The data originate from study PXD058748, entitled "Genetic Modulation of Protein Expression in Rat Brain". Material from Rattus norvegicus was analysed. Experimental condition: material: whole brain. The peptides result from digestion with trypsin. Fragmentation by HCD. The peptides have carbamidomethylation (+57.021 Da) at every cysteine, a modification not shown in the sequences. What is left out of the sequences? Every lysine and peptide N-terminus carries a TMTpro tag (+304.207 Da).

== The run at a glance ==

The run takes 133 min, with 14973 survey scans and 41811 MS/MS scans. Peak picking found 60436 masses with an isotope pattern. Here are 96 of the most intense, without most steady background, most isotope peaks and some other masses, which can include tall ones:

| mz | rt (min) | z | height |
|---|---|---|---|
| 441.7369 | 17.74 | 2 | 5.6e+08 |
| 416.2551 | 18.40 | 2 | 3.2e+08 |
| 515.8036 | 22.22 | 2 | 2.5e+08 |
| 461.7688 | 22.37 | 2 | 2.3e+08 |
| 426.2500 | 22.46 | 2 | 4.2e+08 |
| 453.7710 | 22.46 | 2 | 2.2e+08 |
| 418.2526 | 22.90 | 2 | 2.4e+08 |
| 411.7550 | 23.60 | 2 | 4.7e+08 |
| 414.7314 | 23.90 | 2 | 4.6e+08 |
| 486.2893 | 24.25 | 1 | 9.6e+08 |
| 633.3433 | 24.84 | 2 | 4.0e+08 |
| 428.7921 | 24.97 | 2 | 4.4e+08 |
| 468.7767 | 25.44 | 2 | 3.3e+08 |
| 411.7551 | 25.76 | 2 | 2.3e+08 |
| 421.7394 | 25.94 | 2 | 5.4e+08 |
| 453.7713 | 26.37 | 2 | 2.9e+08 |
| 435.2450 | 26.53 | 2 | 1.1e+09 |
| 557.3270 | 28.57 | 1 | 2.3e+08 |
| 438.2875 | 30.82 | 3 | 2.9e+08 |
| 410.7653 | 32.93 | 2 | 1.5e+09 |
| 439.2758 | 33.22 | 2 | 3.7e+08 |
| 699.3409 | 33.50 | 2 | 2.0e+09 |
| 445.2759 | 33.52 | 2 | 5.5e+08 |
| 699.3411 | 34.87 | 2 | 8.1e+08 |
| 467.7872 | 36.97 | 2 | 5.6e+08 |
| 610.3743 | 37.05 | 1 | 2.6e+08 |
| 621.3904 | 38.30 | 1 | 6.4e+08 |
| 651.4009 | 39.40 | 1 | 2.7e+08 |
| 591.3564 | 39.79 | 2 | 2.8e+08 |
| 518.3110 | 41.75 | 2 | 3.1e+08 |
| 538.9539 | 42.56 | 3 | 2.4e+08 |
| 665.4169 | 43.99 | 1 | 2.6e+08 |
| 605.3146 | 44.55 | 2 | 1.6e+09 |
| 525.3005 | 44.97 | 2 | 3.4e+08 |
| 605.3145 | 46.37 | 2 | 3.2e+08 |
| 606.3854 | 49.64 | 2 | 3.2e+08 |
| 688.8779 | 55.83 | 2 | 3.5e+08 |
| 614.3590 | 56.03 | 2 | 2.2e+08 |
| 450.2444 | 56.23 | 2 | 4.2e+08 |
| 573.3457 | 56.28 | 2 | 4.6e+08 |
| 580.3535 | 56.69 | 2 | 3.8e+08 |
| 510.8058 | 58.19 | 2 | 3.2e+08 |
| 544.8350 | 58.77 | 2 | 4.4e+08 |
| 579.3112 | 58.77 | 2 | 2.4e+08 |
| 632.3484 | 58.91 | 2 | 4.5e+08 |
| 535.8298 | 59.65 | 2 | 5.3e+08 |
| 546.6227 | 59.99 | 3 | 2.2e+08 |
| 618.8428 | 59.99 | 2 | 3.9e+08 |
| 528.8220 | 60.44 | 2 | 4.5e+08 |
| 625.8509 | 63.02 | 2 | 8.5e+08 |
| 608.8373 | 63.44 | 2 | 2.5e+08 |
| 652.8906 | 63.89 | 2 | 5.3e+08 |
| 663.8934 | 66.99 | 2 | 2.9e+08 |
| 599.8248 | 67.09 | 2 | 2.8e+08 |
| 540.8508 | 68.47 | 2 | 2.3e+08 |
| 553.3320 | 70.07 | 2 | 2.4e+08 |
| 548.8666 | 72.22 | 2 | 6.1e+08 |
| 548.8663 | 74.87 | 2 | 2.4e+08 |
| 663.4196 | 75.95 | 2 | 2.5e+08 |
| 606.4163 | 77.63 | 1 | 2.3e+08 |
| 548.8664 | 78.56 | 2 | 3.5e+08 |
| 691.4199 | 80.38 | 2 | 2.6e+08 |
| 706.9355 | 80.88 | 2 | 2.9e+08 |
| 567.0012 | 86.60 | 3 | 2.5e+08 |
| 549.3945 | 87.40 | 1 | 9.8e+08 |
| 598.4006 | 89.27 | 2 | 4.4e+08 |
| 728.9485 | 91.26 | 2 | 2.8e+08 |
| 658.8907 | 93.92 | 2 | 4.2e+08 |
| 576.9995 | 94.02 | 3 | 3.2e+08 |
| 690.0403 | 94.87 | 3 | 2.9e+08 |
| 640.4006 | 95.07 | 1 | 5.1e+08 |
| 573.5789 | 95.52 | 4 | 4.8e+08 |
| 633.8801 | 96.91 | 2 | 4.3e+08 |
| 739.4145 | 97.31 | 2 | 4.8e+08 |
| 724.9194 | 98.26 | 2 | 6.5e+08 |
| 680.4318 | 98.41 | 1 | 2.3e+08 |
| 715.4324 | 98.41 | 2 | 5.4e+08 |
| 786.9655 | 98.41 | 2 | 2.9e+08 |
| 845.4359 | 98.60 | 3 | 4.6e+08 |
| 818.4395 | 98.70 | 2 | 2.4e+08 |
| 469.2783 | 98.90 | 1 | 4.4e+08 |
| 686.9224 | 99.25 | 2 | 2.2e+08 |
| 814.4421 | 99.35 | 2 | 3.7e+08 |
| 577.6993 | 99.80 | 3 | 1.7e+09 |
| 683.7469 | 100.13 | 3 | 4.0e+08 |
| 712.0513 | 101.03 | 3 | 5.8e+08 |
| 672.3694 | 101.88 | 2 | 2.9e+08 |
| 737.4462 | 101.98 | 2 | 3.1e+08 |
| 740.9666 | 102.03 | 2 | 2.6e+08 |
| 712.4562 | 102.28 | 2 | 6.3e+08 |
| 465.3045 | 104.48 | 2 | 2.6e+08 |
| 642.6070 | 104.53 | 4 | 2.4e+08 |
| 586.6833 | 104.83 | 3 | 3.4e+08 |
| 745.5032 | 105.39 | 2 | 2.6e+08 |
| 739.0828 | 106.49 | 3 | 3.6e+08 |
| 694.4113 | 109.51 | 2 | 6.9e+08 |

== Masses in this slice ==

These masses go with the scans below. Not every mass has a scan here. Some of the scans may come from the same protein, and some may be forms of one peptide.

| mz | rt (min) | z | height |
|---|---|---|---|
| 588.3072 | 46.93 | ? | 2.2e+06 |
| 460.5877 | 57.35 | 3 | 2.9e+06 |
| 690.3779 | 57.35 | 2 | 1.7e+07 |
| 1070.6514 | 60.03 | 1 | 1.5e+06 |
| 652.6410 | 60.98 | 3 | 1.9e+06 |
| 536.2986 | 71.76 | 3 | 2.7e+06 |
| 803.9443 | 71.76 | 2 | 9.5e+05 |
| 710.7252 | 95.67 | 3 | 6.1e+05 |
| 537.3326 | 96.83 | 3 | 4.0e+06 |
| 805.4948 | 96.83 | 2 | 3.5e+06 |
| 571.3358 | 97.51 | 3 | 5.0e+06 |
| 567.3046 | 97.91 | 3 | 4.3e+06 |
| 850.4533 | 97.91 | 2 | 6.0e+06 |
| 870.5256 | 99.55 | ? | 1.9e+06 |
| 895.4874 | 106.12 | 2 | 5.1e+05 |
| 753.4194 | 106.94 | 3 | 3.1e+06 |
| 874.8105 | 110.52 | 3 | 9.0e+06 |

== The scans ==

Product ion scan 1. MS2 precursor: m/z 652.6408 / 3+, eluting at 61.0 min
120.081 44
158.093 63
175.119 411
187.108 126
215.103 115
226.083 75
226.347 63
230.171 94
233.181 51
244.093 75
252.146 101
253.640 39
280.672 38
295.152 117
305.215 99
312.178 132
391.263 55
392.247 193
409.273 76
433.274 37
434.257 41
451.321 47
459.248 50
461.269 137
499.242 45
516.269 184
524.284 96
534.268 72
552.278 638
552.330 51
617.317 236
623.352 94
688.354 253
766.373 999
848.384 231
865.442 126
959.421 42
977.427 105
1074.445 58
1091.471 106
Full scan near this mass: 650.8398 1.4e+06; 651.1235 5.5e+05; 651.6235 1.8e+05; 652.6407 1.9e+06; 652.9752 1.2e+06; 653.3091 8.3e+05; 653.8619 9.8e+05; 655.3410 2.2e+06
Best match: SCVDVNECATGFHR
Probability: 0.99
Could also be: n/a
Protein: Nidogen-2 (Nid2, B5DFC9)
Interpreted peaks:
* 120.081 = Imm-F
* 158.093 = y_1-NH3
* 175.119 = y_1
* 187.108 = internal VD-CO
* 215.103 = internal VD
* 226.083 = internal NE-H2O
* 244.093 = internal NE
* 295.152 = y_2-NH3
* 305.215 = cleaved tag
* 312.178 = y_2
* 392.247 = b_1
* 459.248 = y_3
* 499.242 = y_4-NH3
* 516.269 = y_4
* 524.284 = a_2
* 534.268 = b_2-H2O
* 552.278 = b_2
* 617.317 = y_5
* 623.352 = a_3
* 688.354 = y_6
* 766.373 = b_4
* 848.384 = y_7
* 865.442 = b_5
* 959.421 = y_8-H2O
* 977.427 = y_8
* 1074.445 = y_9-NH3
* 1091.471 = y_9

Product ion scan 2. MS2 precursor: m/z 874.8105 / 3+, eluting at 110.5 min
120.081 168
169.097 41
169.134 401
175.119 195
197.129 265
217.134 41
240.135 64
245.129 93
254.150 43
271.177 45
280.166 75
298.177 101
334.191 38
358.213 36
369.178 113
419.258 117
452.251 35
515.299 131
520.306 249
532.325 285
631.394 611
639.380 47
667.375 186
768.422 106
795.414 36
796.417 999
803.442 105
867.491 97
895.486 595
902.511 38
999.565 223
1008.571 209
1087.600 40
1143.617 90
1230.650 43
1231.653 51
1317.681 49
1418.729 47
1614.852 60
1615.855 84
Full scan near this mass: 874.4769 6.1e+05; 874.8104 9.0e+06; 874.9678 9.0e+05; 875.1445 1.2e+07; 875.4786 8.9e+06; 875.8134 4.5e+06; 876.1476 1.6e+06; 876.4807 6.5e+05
Best match: NTFEVIPVTSSGSPVGDVPFIR
Probability: 0.99
Could also be: n/a
Protein: Disco-interacting protein 2 homolog B (Dip2b, A0ABK0M0J6)
Interpreted peaks:
* 120.081 = Imm-F
* 169.134 = internal PV-CO
* 175.119 = y_1
* 197.129 = internal PV
* 217.134 = internal PF-CO
* 245.129 = internal PF
* 254.150 = internal PVG
* 271.177 = y_2-NH3
* 280.166 = internal PVT-H2O
* 298.177 = internal PVT
* 358.213 = internal PFI
* 369.178 = internal PVGD
* 419.258 = b_1
* 515.299 = y_4-NH3
* 520.306 = b_2
* 532.325 = y_4
* 631.394 = y_5
* 639.380 = a_3
* 667.375 = b_3
* 768.422 = a_4
* 796.417 = b_4
* 803.442 = y_7
* 867.491 = a_5
* 895.486 = b_5
* 902.511 = y_8
* 999.565 = y_9
* 1008.571 = b_6
* 1143.617 = y_11
* 1230.650 = y_12
* 1231.653 = y_12 isotope
* 1317.681 = y_13
* 1418.729 = y_14
* 1614.852 = y_16
* 1615.855 = y_16 isotope

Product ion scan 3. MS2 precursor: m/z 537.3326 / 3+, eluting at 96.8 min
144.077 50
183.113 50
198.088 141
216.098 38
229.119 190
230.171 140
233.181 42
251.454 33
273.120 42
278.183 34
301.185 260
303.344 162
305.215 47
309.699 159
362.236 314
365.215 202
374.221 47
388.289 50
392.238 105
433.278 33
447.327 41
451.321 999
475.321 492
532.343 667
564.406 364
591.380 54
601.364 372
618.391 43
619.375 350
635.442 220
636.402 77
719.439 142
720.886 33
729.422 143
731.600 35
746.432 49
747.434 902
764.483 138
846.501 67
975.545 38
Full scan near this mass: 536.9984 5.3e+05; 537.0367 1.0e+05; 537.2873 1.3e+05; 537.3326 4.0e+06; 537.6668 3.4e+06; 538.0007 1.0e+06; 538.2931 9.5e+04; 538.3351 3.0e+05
Best match: GLGSQVEALK
Probability: 0.99
Could also be: n/a
Protein: Disco-interacting protein 2 homolog B (Dip2b, A0ABK0M0J6)
Interpreted peaks:
* 198.088 = internal SQ-H2O
* 216.098 = internal SQ
* 229.119 = internal VE
* 273.120 = internal GSQ
* 305.215 = cleaved tag
* 362.236 = b_1
* 447.327 = a_2
* 451.321 = y_1
* 475.321 = b_2
* 532.343 = b_3
* 564.406 = y_2
* 591.380 = a_4
* 601.364 = b_4-H2O
* 619.375 = b_4
* 635.442 = y_3
* 719.439 = a_5
* 729.422 = b_5-H2O
* 747.434 = b_5
* 764.483 = y_4
* 846.501 = b_6
* 975.545 = b_7

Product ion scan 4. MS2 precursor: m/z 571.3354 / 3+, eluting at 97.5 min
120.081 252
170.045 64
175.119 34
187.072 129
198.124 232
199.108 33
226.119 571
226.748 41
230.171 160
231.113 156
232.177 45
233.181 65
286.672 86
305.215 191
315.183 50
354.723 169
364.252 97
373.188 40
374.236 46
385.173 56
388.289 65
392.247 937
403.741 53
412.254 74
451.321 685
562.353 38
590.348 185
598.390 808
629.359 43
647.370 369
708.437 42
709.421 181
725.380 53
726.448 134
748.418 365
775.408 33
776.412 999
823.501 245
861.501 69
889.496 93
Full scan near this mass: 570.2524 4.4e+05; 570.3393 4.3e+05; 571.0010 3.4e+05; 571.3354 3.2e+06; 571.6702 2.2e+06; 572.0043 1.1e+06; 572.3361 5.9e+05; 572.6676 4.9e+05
Best match: SPTGEIPQFK
Probability: 0.99
Could also be: n/a
Protein: Disco-interacting protein 2 homolog C (Dip2c, D3ZZB0)
Interpreted peaks:
* 120.081 = Imm-F
* 187.072 = internal GE
* 198.124 = internal PQ-CO
* 199.108 = internal PT
* 226.119 = internal PQ
* 305.215 = cleaved tag
* 364.252 = a_1
* 373.188 = internal PQF
* 385.173 = internal PTGE
* 392.247 = b_1
* 403.741 = y_4-NH3++
* 412.254 = y_4++
* 451.321 = y_1
* 562.353 = a_3
* 590.348 = b_3
* 598.390 = y_2
* 629.359 = b_4-H2O
* 647.370 = b_4
* 708.437 = y_3-H2O
* 709.421 = y_3-NH3
* 726.448 = y_3
* 748.418 = a_5
* 776.412 = b_5
* 823.501 = y_4
* 861.501 = a_6
* 889.496 = b_6

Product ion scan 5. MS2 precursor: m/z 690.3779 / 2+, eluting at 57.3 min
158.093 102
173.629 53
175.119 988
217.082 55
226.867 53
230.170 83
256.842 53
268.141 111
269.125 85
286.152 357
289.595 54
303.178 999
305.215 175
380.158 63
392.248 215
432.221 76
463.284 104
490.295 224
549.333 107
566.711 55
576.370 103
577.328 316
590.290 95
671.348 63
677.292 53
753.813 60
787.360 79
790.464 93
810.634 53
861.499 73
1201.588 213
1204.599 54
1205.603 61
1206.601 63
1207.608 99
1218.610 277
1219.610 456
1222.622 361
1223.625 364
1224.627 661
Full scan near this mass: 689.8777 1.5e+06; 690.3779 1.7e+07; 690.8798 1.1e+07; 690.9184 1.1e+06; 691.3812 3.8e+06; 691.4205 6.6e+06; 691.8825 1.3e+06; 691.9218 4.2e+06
Best match: SALDVASEQR
Probability: 0.99
Could also be: n/a
Protein: SET binding factor 1 (Sbf1, M0RAP5)
Interpreted peaks:
* 158.093 = y_1-NH3
* 175.119 = y_1
* 217.082 = internal SE
* 286.152 = y_2-NH3
* 303.178 = y_2
* 305.215 = cleaved tag
* 392.248 = b_1
* 432.221 = y_3
* 463.284 = b_2
* 576.370 = b_3
* 590.290 = y_5
* 671.348 = y_6-H2O
* 787.360 = y_7-NH3
* 790.464 = b_5
* 861.499 = b_6

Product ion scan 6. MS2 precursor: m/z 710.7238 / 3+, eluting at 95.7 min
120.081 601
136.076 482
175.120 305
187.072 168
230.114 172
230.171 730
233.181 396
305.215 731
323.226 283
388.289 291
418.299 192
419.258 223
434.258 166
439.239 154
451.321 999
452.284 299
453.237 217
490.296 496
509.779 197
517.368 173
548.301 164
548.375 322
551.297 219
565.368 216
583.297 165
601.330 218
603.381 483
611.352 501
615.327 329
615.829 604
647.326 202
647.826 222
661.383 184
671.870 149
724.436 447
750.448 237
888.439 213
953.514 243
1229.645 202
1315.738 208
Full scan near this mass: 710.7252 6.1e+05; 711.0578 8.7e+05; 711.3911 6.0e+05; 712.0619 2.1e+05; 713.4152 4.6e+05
Best match: ERGEELM[+15.9949]QILCK
Probability: 0.99
Could also be: n/a
Protein: CD34 antigen (Predicted) (Cd34, A0A0G2K983)
Interpreted peaks:
* 305.215 = cleaved tag
* 434.258 = b_1
* 451.321 = y_1
* 453.237 = b_5++
* 509.779 = b_6++
* 548.301 = y_6-NH3++
* 583.297 = b_7++
* 611.352 = y_2
* 647.326 = b_8++
* 647.826 = b_8++ isotope
* 724.436 = y_3
* 888.439 = b_5-NH3
* 1229.645 = b_8-CH4SO

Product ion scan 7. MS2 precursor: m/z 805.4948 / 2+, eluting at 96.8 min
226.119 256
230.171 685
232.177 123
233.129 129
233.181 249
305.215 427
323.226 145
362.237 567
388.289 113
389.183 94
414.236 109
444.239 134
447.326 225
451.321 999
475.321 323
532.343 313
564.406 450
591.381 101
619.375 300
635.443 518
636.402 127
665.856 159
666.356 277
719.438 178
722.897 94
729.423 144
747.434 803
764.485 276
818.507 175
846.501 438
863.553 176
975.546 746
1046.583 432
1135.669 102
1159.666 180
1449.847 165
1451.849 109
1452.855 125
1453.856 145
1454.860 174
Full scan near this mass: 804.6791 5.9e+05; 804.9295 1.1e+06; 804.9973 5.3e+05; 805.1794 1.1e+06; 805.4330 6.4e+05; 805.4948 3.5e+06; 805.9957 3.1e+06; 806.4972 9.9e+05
The same neutral mass as scan 3, at another charge and at about the same time. The peaks in common include that scan's b_4, b_5, b_6, b_7, y_1, y_2, y_3 and y_4.
Best match: GLGSQVEALK
Probability: 0.99
Could also be: n/a
Protein: Disco-interacting protein 2 homolog B (Dip2b, A0ABK0M0J6)
Interpreted peaks:
* 305.215 = cleaved tag
* 362.237 = b_1
* 447.326 = a_2
* 451.321 = y_1
* 475.321 = b_2
* 532.343 = b_3
* 564.406 = y_2
* 591.381 = a_4
* 619.375 = b_4
* 635.443 = y_3
* 719.438 = a_5
* 729.423 = b_5-H2O
* 747.434 = b_5
* 764.485 = y_4
* 818.507 = a_6
* 846.501 = b_6
* 863.553 = y_5
* 975.546 = b_7
* 1046.583 = b_8
* 1135.669 = y_8
* 1159.666 = b_9

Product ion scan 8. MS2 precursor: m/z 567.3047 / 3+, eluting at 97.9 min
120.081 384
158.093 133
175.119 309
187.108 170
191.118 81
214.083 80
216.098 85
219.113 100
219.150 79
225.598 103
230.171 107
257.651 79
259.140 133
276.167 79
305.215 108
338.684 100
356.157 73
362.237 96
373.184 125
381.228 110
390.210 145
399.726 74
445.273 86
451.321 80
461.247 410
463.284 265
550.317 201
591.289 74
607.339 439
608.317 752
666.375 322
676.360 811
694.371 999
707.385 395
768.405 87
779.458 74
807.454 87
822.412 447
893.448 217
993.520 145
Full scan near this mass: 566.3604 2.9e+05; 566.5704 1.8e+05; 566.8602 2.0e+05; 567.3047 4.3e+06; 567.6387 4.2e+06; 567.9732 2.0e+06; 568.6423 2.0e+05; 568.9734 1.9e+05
Best match: GTSGSLADVFANTR
Probability: 0.99
Could also be: n/a
Protein: Disco-interacting protein 2 homolog B (Dip2b, A0ABK0M0J6)
Interpreted peaks:
* 120.081 = Imm-F
* 158.093 = y_1-NH3
* 175.119 = y_1
* 191.118 = internal FA-CO
* 216.098 = internal NT
* 219.113 = internal FA
* 259.140 = y_2-NH3
* 276.167 = y_2
* 305.215 = cleaved tag
* 362.237 = b_1
* 373.184 = y_3-NH3
* 390.210 = y_3
* 445.273 = b_2-H2O
* 461.247 = y_4
* 463.284 = b_2
* 550.317 = b_3
* 591.289 = y_5-NH3
* 607.339 = b_4
* 608.317 = y_5
* 666.375 = a_5
* 676.360 = b_5-H2O
* 694.371 = b_5
* 707.385 = y_6
* 779.458 = a_6
* 807.454 = b_6
* 822.412 = y_7
* 893.448 = y_8
* 993.520 = b_8

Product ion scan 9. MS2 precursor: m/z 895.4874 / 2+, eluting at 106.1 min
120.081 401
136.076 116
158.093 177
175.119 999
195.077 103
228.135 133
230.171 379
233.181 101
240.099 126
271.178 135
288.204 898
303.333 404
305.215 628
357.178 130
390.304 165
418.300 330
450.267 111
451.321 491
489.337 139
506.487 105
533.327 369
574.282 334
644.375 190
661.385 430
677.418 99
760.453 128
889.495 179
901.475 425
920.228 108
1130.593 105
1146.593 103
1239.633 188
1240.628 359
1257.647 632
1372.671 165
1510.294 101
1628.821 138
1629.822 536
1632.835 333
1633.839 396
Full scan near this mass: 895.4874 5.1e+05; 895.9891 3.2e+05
Best match: LDQVEQELNELR
Probability: 0.99
Could also be: n/a
Protein: Structural maintenance of chromosomes protein (Smc3, F1LQB2)
Interpreted peaks:
* 158.093 = y_1-NH3
* 175.119 = y_1
* 228.135 = internal QV
* 271.178 = y_2-NH3
* 288.204 = y_2
* 305.215 = cleaved tag
* 357.178 = internal QVE
* 390.304 = a_1
* 418.300 = b_1
* 533.327 = b_2
* 644.375 = y_5
* 661.385 = b_3
* 760.453 = b_4
* 889.495 = b_5
* 901.475 = y_7
* 1146.593 = b_7
* 1239.633 = y_10-H2O
* 1240.628 = y_10-NH3
* 1257.647 = y_10
* 1372.671 = y_11

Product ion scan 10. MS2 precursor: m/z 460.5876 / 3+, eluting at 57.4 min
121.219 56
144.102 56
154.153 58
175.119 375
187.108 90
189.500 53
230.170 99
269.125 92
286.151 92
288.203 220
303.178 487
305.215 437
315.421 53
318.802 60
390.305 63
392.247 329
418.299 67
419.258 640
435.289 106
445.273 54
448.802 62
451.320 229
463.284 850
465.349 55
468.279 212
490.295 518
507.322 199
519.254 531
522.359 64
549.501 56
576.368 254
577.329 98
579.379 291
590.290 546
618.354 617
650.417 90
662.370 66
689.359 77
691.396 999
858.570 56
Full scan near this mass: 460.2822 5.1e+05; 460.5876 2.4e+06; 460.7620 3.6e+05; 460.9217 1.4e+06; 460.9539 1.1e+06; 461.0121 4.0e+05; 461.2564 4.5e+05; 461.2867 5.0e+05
The same neutral mass as scan 5, in a different charge state and at about the same time. The peaks in common include that scan's b_1, b_2, b_3, y_1, y_2 and y_5.
Best match: SALDVASEQR
Probability: 0.99
Could also be: n/a
Protein: SET binding factor 1 (Sbf1, M0RAP5)
Interpreted peaks:
* 175.119 = y_1
* 286.151 = y_2-NH3
* 303.178 = y_2
* 305.215 = cleaved tag
* 392.247 = b_1
* 435.289 = a_2
* 445.273 = b_2-H2O
* 463.284 = b_2
* 519.254 = y_4
* 576.368 = b_3
* 590.290 = y_5
* 689.359 = y_6
* 691.396 = b_4

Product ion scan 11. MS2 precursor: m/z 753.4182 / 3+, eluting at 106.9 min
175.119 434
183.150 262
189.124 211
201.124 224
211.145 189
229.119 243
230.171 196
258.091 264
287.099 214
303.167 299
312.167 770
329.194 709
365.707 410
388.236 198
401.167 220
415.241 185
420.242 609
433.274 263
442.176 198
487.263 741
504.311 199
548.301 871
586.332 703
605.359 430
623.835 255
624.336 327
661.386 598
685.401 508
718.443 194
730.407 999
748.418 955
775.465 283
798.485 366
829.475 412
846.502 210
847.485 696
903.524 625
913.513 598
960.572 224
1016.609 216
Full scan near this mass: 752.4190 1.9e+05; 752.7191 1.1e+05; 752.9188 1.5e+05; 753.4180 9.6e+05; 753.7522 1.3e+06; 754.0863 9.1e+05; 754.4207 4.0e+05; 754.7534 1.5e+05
Best match: DQLSVLDNGVDIVVGTPGR
Probability: 0.99
Could also be: n/a
Protein: ATP-dependent RNA helicase DDX1 (Ddx1, Q641Y8)
Interpreted peaks:
* 175.119 = y_1
* 201.124 = internal LS
* 229.119 = internal LD
* 287.099 = internal DNG
* 312.167 = y_3-NH3
* 329.194 = y_3
* 420.242 = b_1
* 487.263 = y_5
* 548.301 = b_2
* 586.332 = y_6
* 661.386 = b_3
* 685.401 = y_7
* 730.407 = b_4-H2O
* 748.418 = b_4
* 798.485 = y_8
* 829.475 = b_5-H2O
* 847.485 = b_5
* 913.513 = y_9
* 960.572 = b_6

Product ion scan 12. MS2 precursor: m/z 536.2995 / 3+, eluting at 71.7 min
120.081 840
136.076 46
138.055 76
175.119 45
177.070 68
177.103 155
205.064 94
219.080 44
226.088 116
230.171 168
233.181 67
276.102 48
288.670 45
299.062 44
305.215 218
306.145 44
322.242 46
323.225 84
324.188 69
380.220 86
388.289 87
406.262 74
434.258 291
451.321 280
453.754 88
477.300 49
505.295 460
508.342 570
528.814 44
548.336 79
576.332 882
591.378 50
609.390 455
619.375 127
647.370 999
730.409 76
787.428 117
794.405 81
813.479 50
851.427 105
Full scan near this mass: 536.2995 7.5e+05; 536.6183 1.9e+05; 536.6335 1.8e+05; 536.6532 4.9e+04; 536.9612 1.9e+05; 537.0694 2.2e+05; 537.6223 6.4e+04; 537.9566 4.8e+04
Best match: EAAAM[+15.9949]GFTGK
Probability: 0.99
Could also be: n/a
Protein: Citramalyl-CoA lyase, mitochondrial (Clybl, Q5I0K3)
Interpreted peaks:
* 120.081 = Imm-F
* 177.070 = internal M[+15.9949]G-CO
* 205.064 = internal M[+15.9949]G
* 219.080 = internal AM[+15.9949]
* 276.102 = internal AM[+15.9949]G
* 305.215 = cleaved tag
* 306.145 = internal GFT
* 406.262 = a_1
* 434.258 = b_1
* 451.321 = y_1
* 477.300 = a_2
* 505.295 = b_2
* 508.342 = y_2
* 548.336 = a_3
* 576.332 = b_3
* 591.378 = y_3-H2O
* 609.390 = y_3
* 619.375 = a_4
* 647.370 = b_4
* 730.409 = b_5-CH4SO
* 787.428 = b_6-CH4SO
* 794.405 = b_5
* 813.479 = y_5
* 851.427 = b_6

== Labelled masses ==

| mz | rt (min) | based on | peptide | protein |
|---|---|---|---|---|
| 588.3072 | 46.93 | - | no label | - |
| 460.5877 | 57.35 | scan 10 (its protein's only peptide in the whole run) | SALDVASEQR | Sbf1 (rests on one peptide) |
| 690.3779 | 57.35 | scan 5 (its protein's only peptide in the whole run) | SALDVASEQR | Sbf1 (rests on one peptide) |
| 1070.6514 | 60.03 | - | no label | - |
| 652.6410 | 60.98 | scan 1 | SCVDVNECATGFHR | Nid2 |
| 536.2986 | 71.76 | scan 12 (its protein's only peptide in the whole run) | EAAAM[+15.9949]GFTGK | Clybl (rests on one peptide) |
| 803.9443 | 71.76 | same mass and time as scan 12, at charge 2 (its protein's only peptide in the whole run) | EAAAM[+15.9949]GFTGK | Clybl (rests on one peptide) |
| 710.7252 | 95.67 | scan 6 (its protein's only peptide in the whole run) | ERGEELM[+15.9949]QILCK | Cd34 (rests on one peptide) |
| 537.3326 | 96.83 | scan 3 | GLGSQVEALK | Dip2b |
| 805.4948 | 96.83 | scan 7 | GLGSQVEALK | Dip2b |
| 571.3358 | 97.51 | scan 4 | SPTGEIPQFK | Dip2c |
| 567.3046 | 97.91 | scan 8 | GTSGSLADVFANTR | Dip2b |
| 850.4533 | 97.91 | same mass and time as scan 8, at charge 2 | GTSGSLADVFANTR | Dip2b |
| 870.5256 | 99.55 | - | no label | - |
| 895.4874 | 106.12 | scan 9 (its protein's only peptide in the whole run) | LDQVEQELNELR | Smc3 (rests on one peptide) |
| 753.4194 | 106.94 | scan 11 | DQLSVLDNGVDIVVGTPGR | Ddx1 |
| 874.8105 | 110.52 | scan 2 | NTFEVIPVTSSGSPVGDVPFIR | Dip2b |

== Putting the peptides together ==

- Scans 2, 3, 7 and 8: 3 peptides of Disco-interacting protein 2 homolog B (Dip2b, A0ABK0M0J6). These scans cover residues 198-211, 769-790 and 1303-1312 of its 1618 residues.